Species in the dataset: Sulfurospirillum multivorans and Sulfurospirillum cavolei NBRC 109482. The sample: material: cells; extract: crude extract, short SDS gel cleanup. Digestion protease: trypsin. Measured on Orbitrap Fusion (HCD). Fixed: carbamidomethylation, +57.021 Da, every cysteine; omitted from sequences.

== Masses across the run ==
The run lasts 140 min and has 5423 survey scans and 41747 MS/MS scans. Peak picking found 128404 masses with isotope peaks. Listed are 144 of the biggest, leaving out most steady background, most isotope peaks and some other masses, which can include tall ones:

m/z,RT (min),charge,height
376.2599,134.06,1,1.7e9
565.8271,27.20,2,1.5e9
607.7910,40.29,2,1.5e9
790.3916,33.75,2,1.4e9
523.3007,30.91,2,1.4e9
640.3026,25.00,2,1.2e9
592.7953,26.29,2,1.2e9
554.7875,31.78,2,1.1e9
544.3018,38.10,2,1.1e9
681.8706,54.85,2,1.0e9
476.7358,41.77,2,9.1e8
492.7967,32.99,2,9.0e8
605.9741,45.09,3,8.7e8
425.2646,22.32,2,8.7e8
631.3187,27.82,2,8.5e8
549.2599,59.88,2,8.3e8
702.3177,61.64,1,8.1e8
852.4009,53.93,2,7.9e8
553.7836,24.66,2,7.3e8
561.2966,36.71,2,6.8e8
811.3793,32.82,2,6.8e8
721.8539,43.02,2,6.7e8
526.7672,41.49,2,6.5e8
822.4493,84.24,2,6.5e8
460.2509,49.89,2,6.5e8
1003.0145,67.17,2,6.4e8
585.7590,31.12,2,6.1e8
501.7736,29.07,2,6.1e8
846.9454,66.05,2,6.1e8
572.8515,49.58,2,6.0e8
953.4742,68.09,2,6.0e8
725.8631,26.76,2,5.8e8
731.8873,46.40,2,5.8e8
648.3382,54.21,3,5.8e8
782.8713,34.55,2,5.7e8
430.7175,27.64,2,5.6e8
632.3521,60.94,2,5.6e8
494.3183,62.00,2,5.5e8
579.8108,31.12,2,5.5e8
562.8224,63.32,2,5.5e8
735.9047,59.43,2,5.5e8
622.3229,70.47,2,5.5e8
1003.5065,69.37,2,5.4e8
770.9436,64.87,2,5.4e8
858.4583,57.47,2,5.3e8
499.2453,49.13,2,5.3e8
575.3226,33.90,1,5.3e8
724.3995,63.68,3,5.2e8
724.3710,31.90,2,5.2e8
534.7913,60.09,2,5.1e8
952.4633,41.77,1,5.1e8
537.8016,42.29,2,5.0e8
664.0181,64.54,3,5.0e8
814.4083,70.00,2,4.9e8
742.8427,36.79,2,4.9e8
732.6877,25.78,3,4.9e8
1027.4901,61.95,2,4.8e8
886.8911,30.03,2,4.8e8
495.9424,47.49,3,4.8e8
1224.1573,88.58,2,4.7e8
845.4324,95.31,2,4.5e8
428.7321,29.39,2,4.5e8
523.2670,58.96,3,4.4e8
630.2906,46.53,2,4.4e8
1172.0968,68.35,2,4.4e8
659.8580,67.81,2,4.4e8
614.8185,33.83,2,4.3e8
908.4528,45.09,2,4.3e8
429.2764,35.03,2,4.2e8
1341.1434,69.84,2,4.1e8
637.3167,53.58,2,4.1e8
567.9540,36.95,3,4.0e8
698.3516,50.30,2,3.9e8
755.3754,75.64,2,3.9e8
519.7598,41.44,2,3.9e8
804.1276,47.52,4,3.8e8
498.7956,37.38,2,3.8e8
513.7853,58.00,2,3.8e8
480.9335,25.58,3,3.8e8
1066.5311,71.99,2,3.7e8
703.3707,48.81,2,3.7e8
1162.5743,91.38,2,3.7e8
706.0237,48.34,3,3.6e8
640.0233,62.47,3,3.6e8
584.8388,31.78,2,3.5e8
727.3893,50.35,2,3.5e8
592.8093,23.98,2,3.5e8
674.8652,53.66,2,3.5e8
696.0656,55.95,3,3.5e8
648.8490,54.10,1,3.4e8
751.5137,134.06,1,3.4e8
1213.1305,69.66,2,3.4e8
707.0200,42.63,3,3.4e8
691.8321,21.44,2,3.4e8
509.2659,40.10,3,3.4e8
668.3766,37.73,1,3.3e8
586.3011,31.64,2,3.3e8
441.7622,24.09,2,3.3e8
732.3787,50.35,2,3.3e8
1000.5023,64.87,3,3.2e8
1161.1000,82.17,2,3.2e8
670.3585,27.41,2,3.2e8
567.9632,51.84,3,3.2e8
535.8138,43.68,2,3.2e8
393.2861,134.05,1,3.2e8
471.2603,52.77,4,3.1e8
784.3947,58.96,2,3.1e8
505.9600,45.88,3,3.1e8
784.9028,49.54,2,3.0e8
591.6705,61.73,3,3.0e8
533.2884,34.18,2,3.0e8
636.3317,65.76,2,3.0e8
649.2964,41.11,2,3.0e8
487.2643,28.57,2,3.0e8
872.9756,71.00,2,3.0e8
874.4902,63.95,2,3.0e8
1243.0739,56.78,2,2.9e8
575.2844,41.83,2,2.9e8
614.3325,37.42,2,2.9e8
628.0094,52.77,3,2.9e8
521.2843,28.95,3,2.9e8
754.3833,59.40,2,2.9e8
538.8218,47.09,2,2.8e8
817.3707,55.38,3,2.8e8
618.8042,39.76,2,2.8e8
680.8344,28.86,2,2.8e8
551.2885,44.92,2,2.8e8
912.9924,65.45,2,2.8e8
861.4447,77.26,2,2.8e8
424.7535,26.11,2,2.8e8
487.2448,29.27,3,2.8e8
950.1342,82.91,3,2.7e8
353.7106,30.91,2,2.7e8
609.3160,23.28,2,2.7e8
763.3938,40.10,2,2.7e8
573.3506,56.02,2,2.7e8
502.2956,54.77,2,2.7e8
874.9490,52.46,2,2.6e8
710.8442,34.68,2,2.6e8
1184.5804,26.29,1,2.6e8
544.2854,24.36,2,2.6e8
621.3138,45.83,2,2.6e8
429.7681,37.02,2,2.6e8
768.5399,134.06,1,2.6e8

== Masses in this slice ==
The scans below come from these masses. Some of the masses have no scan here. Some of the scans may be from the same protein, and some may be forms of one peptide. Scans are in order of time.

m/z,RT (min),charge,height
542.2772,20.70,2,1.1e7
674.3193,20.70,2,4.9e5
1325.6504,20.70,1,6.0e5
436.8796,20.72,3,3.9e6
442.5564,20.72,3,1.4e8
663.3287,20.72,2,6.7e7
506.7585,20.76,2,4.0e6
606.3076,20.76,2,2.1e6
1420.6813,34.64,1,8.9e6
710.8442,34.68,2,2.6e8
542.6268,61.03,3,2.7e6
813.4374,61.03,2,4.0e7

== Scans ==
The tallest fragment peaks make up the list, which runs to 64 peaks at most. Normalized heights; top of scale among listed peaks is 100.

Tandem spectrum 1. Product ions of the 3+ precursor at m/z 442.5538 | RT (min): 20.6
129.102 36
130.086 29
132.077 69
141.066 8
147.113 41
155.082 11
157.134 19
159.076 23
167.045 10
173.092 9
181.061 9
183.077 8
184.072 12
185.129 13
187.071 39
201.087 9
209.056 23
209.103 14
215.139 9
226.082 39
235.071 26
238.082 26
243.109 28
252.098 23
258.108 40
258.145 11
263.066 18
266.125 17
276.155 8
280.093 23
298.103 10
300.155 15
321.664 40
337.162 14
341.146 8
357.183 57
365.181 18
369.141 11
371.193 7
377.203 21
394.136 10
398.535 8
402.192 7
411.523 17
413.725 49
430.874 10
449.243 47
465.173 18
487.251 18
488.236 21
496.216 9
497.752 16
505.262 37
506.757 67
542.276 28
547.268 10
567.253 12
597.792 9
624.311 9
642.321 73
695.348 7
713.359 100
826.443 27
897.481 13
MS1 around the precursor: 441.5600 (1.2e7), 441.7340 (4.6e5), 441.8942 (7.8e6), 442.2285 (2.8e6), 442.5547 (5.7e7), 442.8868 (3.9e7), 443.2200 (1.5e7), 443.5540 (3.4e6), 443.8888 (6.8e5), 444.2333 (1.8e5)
Assigned peaks: 147.113 y1 +K, 276.155 y2 +E, 377.203 y3 +T, 505.262 y4 +Q, 642.321 y5 +H, 321.664 y5^2+, 713.359 y6 +A, 357.183 y6^2+, 826.443 y7 +L, 413.725 y7^2+, 897.481 y8 +A, 449.243 y8^2+, 506.757 y9^2+ +D, 542.276 y10^2+ +A, 243.109 b2 +NQ, 129.102 y1-H2O, 130.086 y1-NH3, 258.145 y2-H2O, 487.251 y4-H2O, 488.236 y4-NH3, 624.311 y5-H2O, 695.348 y6-H2O, 497.752 y9-H2O^2+, 597.792 y11-NH3^2+, 226.082 b2-NH3, 402.192 b8-H2O^2+, 157.134 internal-AL-CO, 159.076 internal-AD-CO, 185.129 internal-AL, 187.071 internal-AD, 209.103 internal-AH, 258.108 internal-ADA, 266.125 internal-HQ, 300.155 internal-DAL, 337.162 internal-AHQ, 371.193 internal-ADAL, 496.216 internal-HQTE
Match: NQADALAHQTEK - secure, 99%
From: Chaperone protein DnaK (dnaK, A0AA86AMD5)

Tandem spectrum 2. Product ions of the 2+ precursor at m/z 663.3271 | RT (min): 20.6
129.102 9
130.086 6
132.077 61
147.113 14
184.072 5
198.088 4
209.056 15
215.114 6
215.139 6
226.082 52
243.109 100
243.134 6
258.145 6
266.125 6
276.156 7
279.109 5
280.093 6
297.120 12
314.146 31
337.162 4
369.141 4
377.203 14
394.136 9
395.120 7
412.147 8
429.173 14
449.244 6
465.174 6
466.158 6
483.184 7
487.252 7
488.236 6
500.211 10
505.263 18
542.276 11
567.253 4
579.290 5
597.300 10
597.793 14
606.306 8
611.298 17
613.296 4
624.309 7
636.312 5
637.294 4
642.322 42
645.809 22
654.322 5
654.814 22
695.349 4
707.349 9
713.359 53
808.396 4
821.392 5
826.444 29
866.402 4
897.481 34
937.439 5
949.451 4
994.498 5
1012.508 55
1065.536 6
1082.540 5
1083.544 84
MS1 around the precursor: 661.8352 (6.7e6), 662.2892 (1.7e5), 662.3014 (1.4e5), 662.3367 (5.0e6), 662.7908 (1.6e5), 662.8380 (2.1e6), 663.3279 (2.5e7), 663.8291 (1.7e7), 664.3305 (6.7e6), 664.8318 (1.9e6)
Same neutral mass as scan 1, in a different charge state and at about the same time. Shared peaks include scan 1's y3, y4, y5, y6, y7, y8, y8^2+ and y10^2+.
Assigned peaks: 147.113 y1 +K, 276.156 y2 +E, 377.203 y3 +T, 505.263 y4 +Q, 642.322 y5 +H, 713.359 y6 +A, 826.444 y7 +L, 897.481 y8 +A, 449.244 y8^2+, 1012.508 y9 +D, 1083.544 y10 +A, 542.276 y10^2+, 606.306 y11^2+ +Q, 243.109 b2 +NQ, 314.146 b3 +A, 429.173 b4 +D, 500.211 b5 +A, 613.296 b6 +L, 821.392 b8 +AH, 949.451 b9 +Q, 129.102 y1-H2O, 130.086 y1-NH3, 258.145 y2-H2O, 487.252 y4-H2O, 488.236 y4-NH3, 624.309 y5-H2O, 695.349 y6-H2O, 994.498 y9-H2O, 1065.536 y10-H2O, 597.300 y11-H2O^2+, 597.793 y11-NH3^2+, 226.082 b2-NH3, 297.120 b3-NH3, 412.147 b4-NH3, 483.184 b5-NH3, 215.114 a2, 654.322 p-H2O^2+, 654.814 p-NH3^2+, 266.125 internal-HQ, 337.162 internal-AHQ
Match: NQADALAHQTEK - secure, 99%
From: Chaperone protein DnaK (dnaK, A0AA86AMD5)

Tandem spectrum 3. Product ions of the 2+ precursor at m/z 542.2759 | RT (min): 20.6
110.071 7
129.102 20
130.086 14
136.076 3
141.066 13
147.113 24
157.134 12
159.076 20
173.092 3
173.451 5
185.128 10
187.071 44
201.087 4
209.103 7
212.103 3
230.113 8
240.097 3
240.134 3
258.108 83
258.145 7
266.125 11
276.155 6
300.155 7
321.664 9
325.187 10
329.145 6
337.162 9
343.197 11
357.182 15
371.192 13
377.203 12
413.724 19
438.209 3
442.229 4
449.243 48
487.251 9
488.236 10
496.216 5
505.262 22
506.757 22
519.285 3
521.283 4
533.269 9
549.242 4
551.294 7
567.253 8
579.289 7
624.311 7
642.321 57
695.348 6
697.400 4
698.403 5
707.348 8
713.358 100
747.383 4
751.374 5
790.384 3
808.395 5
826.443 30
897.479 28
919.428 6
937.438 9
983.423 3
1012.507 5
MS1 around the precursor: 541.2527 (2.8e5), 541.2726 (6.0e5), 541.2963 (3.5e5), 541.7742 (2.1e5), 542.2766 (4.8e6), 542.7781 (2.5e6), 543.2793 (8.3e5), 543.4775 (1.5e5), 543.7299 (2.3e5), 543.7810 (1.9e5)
Relative to scan 1, the neutral mass is about 242.10 Da lighter. The two peak together, so the shorter may have broken off the longer in the ion source. Shared peaks include that scan's y5^2+, y6, y6^2+, y7, y7^2+, y8, y8^2+ and y9^2+.
Assigned peaks: 147.113 y1 +K, 276.155 y2 +E, 377.203 y3 +T, 505.262 y4 +Q, 642.321 y5 +H, 321.664 y5^2+, 713.358 y6 +A, 357.182 y6^2+, 826.443 y7 +L, 413.724 y7^2+, 897.479 y8 +A, 449.243 y8^2+, 1012.507 y9 +D, 506.757 y9^2+, 187.071 b2 +AD, 258.108 b3 +A, 371.192 b4 +L, 442.229 b5 +A, 579.289 b6 +H, 707.348 b7 +Q, 808.395 b8 +T, 937.438 b9 +E, 129.102 y1-H2O, 130.086 y1-NH3, 258.145 y2-H2O, 487.251 y4-H2O, 488.236 y4-NH3, 624.311 y5-H2O, 695.348 y6-H2O, 240.097 b3-H2O, 790.384 b8-H2O, 919.428 b9-H2O, 159.076 a2, 230.113 a3, 343.197 a4, 551.294 a6, 533.269 p-H2O^2+, 157.134 internal-AL-CO, 185.128 internal-AL, 209.103 internal-AH, 266.125 internal-HQ, 300.155 internal-DAL, 337.162 internal-AHQ, 438.209 internal-AHQT, 496.216 internal-HQTE, 110.071 immonium H
Match: ADALAHQTEK - secure, 99%
From: Chaperone protein DnaK (dnaK, A0AA86AMD5)

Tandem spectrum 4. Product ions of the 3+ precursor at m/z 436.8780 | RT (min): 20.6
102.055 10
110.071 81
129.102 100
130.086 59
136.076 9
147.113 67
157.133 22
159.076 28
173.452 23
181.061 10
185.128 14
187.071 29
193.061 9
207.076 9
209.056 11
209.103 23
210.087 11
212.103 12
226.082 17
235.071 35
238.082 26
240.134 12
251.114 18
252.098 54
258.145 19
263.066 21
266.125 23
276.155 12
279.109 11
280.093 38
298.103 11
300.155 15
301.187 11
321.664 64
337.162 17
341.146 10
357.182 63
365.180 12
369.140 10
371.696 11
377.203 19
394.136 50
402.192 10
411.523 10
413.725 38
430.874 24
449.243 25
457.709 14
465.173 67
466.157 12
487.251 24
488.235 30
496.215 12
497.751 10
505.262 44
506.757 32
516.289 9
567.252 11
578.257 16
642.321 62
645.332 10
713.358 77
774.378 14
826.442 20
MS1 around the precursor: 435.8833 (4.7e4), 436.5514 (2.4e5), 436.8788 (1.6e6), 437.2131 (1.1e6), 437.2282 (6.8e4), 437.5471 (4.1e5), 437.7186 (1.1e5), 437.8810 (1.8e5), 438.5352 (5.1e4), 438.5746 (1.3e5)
Relative to scan 1, this peptide measures about 17.03 Da lighter. Recurring here: scan 1's y5, y5^2+, y6, y6^2+, y7, y7^2+, y8^2+ and y9^2+. Shifted by that mass: that scan's b2 to 226.082.
Assigned peaks: 147.113 y1 +K, 276.155 y2 +E, 377.203 y3 +T, 505.262 y4 +Q, 642.321 y5 +H, 321.664 y5^2+, 713.358 y6 +A, 357.182 y6^2+, 826.442 y7 +L, 413.725 y7^2+, 449.243 y8^2+ +A, 506.757 y9^2+ +D, 226.082 b2 +N(-nh3)Q, 129.102 y1-H2O, 130.086 y1-NH3, 258.145 y2-H2O, 487.251 y4-H2O, 488.235 y4-NH3, 497.751 y9-H2O^2+, 209.056 b2-NH3, 279.109 b3-H2O, 280.093 b3-NH3, 394.136 b4-H2O, 465.173 b5-H2O, 466.157 b5-NH3, 578.257 b6-H2O, 457.709 b9-H2O^2+, 430.874 p-H2O^3+, 157.133 internal-AL-CO, 159.076 internal-AD-CO, 185.128 internal-AL, 187.071 internal-AD, 209.103 internal-AH, 266.125 internal-HQ, 300.155 internal-DAL, 337.162 internal-AHQ, 496.215 internal-HQTE, 102.055 immonium E, 110.071 immonium H
Match: N(-nh3)QADALAHQTEK - uncertain, 55%; alternatively NQ(-nh3)ADALAHQTEK - outside chance, 15%
Too few site-determining ions to place the modification firmly.
From: Chaperone protein DnaK (dnaK, A0AA86AMD5), if the peptide is right

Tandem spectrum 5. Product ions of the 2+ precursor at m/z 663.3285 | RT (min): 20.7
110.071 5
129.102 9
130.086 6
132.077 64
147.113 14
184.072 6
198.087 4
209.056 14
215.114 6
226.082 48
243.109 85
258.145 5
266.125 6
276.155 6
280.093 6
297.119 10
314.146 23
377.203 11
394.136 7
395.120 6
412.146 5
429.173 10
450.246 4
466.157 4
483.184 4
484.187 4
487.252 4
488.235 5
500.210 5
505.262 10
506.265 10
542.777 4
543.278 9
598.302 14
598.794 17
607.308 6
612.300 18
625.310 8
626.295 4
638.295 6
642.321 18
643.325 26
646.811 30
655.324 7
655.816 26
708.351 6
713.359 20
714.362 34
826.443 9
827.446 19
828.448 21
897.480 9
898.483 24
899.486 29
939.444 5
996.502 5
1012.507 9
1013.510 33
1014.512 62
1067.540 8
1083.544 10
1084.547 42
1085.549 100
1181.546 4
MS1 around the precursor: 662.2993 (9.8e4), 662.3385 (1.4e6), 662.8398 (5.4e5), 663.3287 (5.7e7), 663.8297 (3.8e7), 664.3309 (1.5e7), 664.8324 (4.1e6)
The same precursor as scan 2 and at about the same time. Shared peaks include that scan's y3, y4, y5, y6, y7, y8, y9 and y10.
Assigned peaks: 147.113 y1 +K, 276.155 y2 +E, 377.203 y3 +T, 505.262 y4 +Q, 642.321 y5 +H, 713.359 y6 +A, 826.443 y7 +L, 897.480 y8 +A, 1012.507 y9 +D, 1083.544 y10 +A, 243.109 b2 +NQ, 314.146 b3 +A, 429.173 b4 +D, 500.210 b5 +A, 129.102 y1-H2O, 130.086 y1-NH3, 258.145 y2-H2O, 487.252 y4-H2O, 488.235 y4-NH3, 226.082 b2-NH3, 297.119 b3-NH3, 412.146 b4-NH3, 483.184 b5-NH3, 215.114 a2, 450.246 internal-LAHQ, 110.071 immonium H
Match: NQADALAHQTEK - secure, 99%
From: Chaperone protein DnaK (dnaK, A0AA86AMD5)

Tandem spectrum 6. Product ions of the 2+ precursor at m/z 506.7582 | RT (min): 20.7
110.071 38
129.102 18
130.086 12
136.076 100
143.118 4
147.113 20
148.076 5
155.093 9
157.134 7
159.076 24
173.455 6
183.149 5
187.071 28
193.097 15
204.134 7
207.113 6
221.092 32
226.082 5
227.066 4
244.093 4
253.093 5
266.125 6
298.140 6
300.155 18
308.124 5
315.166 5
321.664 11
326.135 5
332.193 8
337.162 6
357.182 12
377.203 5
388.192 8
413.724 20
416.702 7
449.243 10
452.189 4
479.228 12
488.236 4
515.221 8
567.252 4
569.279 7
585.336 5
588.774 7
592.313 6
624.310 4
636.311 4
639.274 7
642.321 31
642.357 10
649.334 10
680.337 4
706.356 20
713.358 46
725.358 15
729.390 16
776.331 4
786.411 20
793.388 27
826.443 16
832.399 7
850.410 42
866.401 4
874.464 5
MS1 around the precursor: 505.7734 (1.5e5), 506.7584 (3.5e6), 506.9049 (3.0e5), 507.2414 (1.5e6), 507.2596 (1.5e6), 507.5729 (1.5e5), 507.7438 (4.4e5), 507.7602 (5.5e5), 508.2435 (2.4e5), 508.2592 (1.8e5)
Compared with scan 3, the neutral mass is about 71.04 Da lighter. Recurring here: scan 3's y3, y5, y5^2+, y6, y6^2+, y7, y7^2+ and y8^2+. Shifted by that mass: scan 3's b3 to 187.071 (b2 here), b4 to 300.155 (b3 here), b7 to 636.311 (b6 here), b9 to 866.401 (b8 here).
Assigned peaks: 147.113 y1 +K, 377.203 y3 +TE, 642.321 y5 +HQ, 321.664 y5^2+, 713.358 y6 +A, 357.182 y6^2+, 826.443 y7 +L, 413.724 y7^2+, 449.243 y8^2+ +A, 187.071 b2 +DA, 300.155 b3 +L, 636.311 b6 +AHQ, 866.401 b8 +TE, 129.102 y1-H2O, 130.086 y1-NH3, 488.236 y4-NH3, 624.310 y5-H2O, 159.076 a2, 337.162 internal-AHQ, 110.071 immonium H
Match: DALAHQTEK - secure, 99%
From: Chaperone protein DnaK (dnaK, A0AA86AMD5)

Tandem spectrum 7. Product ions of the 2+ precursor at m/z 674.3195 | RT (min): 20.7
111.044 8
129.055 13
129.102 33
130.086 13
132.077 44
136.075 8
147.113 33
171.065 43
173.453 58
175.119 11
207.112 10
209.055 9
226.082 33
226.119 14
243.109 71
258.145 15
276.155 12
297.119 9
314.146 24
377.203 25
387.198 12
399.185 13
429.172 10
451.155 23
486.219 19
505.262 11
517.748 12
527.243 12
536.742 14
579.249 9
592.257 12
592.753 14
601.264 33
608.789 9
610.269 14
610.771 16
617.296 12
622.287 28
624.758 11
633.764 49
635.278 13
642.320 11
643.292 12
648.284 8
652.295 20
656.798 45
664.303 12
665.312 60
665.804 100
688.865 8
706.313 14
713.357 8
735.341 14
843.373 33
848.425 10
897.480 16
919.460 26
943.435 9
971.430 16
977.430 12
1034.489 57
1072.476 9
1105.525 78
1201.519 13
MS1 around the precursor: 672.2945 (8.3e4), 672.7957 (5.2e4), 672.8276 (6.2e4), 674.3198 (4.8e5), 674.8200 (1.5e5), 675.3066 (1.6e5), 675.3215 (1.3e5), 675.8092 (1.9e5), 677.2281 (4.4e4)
Relative to scan 5, this peptide measures about 21.98 Da heavier. Shared peaks include that scan's b3, y1, y2, y3, y4, y5, y6 and y8. Moved by the same mass: that scan's b4 to 451.155, y9 to 1034.489, y10 to 1105.525.
Assigned peaks: 147.113 y1 +K, 276.155 y2 +E, 377.203 y3 +T, 505.262 y4 +Q, 642.320 y5 +H, 713.357 y6 +A, 897.480 y8 +AL, 1034.489 y9 +D(na), 517.748 y9^2+, 1105.525 y10 +A, 617.296 y11^2+ +Q, 243.109 b2 +NQ, 314.146 b3 +A, 451.155 b4 +D(na), 635.278 b6 +AL, 706.313 b7 +A, 843.373 b8 +H, 971.430 b9 +Q, 486.219 b9^2+, 1072.476 b10 +T, 536.742 b10^2+, 1201.519 b11 +E, 601.264 b11^2+, 129.102 y1-H2O, 130.086 y1-NH3, 258.145 y2-H2O, 226.082 b2-NH3, 297.119 b3-NH3, 592.257 b11-H2O^2+, 592.753 b11-NH3^2+, 943.435 a9, 665.312 p-H2O^2+, 665.804 p-NH3^2+, 209.055 internal-AD(na)
Match: NQADALAHQTEK with a sodium ion in place of a proton (+21.982 Da); the site is not settled - probable, 90%
From: Chaperone protein DnaK (dnaK, A0AA86AMD5)

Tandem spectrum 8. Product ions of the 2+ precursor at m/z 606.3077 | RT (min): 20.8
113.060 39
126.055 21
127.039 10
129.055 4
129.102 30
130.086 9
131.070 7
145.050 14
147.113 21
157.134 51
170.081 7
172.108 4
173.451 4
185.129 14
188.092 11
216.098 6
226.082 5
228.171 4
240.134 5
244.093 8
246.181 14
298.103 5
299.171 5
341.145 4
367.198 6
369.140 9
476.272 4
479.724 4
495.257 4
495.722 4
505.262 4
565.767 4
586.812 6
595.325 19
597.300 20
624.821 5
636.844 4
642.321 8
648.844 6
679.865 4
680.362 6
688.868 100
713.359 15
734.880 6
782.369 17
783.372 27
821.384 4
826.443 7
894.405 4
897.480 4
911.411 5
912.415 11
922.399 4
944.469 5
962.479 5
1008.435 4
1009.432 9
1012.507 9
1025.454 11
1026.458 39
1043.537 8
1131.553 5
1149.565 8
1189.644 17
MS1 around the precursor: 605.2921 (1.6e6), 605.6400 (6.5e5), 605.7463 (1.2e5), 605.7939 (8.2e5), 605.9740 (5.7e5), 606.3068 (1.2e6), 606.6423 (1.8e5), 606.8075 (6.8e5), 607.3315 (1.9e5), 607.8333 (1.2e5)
Relative to scan 1, the neutral mass is about 114.04 Da lighter. Recurring here: scan 1's y1, y4, y5, y6, y7 and y8.
Assigned peaks: 147.113 y1 +K, 505.262 y4 +QTE, 642.321 y5 +H, 713.359 y6 +A, 826.443 y7 +L, 897.480 y8 +A, 1012.507 y9 +D, 129.102 y1-H2O, 130.086 y1-NH3, 298.103 b3-NH3, 369.140 b4-NH3, 172.108 a2, 597.300 p-H2O^2+
Match: QADALAHQTEK - secure, 99%
From: Chaperone protein DnaK (dnaK, A0AA86AMD5)

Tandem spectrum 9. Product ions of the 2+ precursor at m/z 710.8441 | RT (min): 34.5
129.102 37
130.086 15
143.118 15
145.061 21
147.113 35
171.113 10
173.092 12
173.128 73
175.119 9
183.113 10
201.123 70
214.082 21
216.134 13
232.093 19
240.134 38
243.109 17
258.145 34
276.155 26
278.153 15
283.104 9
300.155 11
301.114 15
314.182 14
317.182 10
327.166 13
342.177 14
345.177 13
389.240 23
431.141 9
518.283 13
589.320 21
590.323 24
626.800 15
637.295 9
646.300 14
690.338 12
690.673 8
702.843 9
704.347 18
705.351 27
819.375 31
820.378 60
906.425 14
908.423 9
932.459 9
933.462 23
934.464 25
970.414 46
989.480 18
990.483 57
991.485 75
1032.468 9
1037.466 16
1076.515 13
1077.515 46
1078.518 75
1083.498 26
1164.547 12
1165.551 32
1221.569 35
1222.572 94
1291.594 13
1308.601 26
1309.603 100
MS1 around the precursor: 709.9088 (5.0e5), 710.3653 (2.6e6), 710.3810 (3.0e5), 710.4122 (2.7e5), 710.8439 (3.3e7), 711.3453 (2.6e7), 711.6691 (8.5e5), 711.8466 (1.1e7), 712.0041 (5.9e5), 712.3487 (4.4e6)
Assigned peaks: 147.113 y1 +K, 276.155 y2 +E, 389.240 y3 +I, 518.283 y4 +E, 589.320 y5 +A, 704.347 y6 +D, 819.375 y7 +D, 932.459 y8 +L, 989.480 y9 +G, 1076.515 y10 +S, 201.123 b2 +IS, 258.145 b3 +G, 345.177 b4 +S, 129.102 y1-H2O, 130.086 y1-NH3, 183.113 b2-H2O, 240.134 b3-H2O, 327.166 b4-H2O, 173.128 a2, 317.182 a4, 214.082 internal-SGS-H2O, 232.093 internal-SGS, 431.141 internal-DDAE
Match: ISGSSGLDDAEIEK - secure, 99%
From: Chaperone protein DnaK (dnaK, A0AA86AMD5)

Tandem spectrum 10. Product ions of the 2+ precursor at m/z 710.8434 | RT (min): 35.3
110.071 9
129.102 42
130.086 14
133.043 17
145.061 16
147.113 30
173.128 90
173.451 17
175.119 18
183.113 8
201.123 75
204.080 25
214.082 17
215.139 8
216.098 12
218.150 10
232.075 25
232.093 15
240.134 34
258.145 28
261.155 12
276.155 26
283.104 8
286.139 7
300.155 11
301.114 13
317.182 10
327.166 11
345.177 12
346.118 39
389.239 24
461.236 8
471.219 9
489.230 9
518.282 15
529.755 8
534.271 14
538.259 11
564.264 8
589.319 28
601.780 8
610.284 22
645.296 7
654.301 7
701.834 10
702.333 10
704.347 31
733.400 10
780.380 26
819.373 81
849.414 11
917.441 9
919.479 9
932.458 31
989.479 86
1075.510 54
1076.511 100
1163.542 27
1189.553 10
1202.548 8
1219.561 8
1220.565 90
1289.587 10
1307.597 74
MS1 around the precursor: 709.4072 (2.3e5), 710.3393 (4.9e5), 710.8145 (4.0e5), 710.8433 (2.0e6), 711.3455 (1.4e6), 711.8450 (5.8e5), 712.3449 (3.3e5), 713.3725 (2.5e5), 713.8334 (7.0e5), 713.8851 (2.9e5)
The same precursor as scan 9. Recurring here: that scan's y3, y4, y5, y6, y7, y8, y9 and y10.
Assigned peaks: 147.113 y1 +K, 276.155 y2 +E, 389.239 y3 +I, 518.282 y4 +E, 589.319 y5 +A, 704.347 y6 +D, 819.373 y7 +D, 932.458 y8 +L, 989.479 y9 +G, 1076.511 y10 +S, 1163.542 y11 +S, 1220.565 y12 +G, 1307.597 y13 +S, 654.301 y13^2+, 201.123 b2 +IS, 258.145 b3 +G, 345.177 b4 +S, 489.230 b6 +SG, 129.102 y1-H2O, 130.086 y1-NH3, 529.755 y10-H2O^2+, 1202.548 y12-H2O, 601.780 y12-H2O^2+, 1289.587 y13-H2O, 645.296 y13-H2O^2+, 183.113 b2-H2O, 240.134 b3-H2O, 327.166 b4-H2O, 471.219 b6-H2O, 173.128 a2, 317.182 a4, 461.236 a6, 701.834 p-H2O^2+, 702.333 p-NH3^2+, 145.061 internal-SG, 214.082 internal-SGS-H2O, 232.093 internal-SGS, 286.139 internal-GLD
Match: ISGSSGLDDAEIEK - secure, 99%
From: Chaperone protein DnaK (dnaK, A0AA86AMD5)

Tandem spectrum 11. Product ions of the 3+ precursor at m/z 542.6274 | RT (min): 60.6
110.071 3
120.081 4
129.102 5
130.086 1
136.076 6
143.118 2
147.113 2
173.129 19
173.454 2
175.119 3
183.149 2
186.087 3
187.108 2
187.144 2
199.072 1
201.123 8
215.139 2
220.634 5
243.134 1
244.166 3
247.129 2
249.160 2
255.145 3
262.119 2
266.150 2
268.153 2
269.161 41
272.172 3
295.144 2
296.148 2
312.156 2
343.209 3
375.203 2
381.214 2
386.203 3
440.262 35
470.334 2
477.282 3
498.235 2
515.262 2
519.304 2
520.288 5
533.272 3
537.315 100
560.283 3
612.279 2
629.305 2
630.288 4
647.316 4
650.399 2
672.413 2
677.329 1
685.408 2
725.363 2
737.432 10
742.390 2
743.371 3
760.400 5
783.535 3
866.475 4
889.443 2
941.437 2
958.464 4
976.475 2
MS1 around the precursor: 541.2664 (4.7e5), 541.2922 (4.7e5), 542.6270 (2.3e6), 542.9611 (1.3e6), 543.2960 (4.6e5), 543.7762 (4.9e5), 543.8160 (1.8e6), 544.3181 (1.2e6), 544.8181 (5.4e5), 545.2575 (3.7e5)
Assigned peaks: 175.119 y1 +R, 272.172 y2 +P, 343.209 y3 +A, 440.262 y4 +P, 220.634 y4^2+, 537.315 y5 +P, 269.161 y5^2+, 650.399 y6 +I, 737.432 y7 +S, 866.475 y8 +E, 201.123 b2 +SL, 386.203 b4 +GQ, 533.272 b5 +F, 647.316 b6 +N, 760.400 b7 +L, 889.443 b8 +E, 976.475 b9 +S, 255.145 y2-NH3, 520.288 y5-NH3, 515.262 b5-H2O, 629.305 b6-H2O, 630.288 b6-NH3, 742.390 b7-H2O, 743.371 b7-NH3, 958.464 b9-H2O, 173.129 a2, 186.087 internal-GQ, 215.139 internal-LE-CO, 243.134 internal-LE, 262.119 internal-FN, 266.150 internal-PPA, 375.203 internal-FNL, 120.081 immonium F
Match: SLGQFNLESIPPAPR - secure, 99%
From: Chaperone protein DnaK (dnaK, A0AA86AMD5)

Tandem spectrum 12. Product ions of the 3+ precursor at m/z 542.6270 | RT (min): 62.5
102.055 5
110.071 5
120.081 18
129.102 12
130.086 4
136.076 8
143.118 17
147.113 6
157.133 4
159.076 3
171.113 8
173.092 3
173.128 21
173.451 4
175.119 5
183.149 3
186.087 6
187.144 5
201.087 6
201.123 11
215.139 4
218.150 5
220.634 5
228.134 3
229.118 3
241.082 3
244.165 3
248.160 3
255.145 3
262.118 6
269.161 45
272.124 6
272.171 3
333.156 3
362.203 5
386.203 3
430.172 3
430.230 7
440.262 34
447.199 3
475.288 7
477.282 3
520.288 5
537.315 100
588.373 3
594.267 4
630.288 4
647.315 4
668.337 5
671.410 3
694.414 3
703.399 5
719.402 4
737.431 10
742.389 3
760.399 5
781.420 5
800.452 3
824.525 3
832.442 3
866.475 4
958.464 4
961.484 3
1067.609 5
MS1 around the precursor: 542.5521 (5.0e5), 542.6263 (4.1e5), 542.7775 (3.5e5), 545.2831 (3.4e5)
Same precursor as scan 11, but 2 min later. Shared peaks include scan 11's y1, y2, y4, y4^2+, y5, y5^2+, y7 and y8.
Assigned peaks: 175.119 y1 +R, 272.171 y2 +P, 440.262 y4 +PA, 220.634 y4^2+, 537.315 y5 +P, 269.161 y5^2+, 737.431 y7 +SI, 866.475 y8 +E, 201.123 b2 +SL, 386.203 b4 +GQ, 647.315 b6 +FN, 760.399 b7 +L, 255.145 y2-NH3, 520.288 y5-NH3, 630.288 b6-NH3, 742.389 b7-H2O, 958.464 b9-H2O, 173.128 a2, 143.118 internal-LG-CO, 171.113 internal-LG, 186.087 internal-GQ, 228.134 internal-NL, 262.118 internal-FN, 333.156 internal-GQF, 447.199 internal-GQFN, 102.055 immonium E, 120.081 immonium F
Match: SLGQFNLESIPPAPR - secure, 99%
From: Chaperone protein DnaK (dnaK, A0AA86AMD5)

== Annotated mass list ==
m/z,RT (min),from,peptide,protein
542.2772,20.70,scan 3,ADALAHQTEK,dnaK
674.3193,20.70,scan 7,"NQADALAHQTEK plus a sodium ion in place of a proton (+21.982 Da), site not determined",dnaK
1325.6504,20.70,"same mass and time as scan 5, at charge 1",NQADALAHQTEK,dnaK
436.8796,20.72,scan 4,N(-nh3)QADALAHQTEK (uncertain),"dnaK, if the peptide is right"
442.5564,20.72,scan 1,NQADALAHQTEK,dnaK
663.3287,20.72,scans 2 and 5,NQADALAHQTEK,dnaK
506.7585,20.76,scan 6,DALAHQTEK,dnaK
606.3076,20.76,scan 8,QADALAHQTEK,dnaK
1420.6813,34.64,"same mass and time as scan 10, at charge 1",ISGSSGLDDAEIEK,dnaK
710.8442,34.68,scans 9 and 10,ISGSSGLDDAEIEK,dnaK
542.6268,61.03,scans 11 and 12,SLGQFNLESIPPAPR,dnaK
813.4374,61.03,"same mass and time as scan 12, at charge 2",SLGQFNLESIPPAPR,dnaK

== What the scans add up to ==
- Scans 1, 2, 3, 5, 6, 7, 8, 9, 10, 11 and 12: 6 peptides of Chaperone protein DnaK (dnaK, A0AA86AMD5). These scans cover residues 447-461, 495-508 and 531-542 of its 628 residues. Scan 4 may belong here too.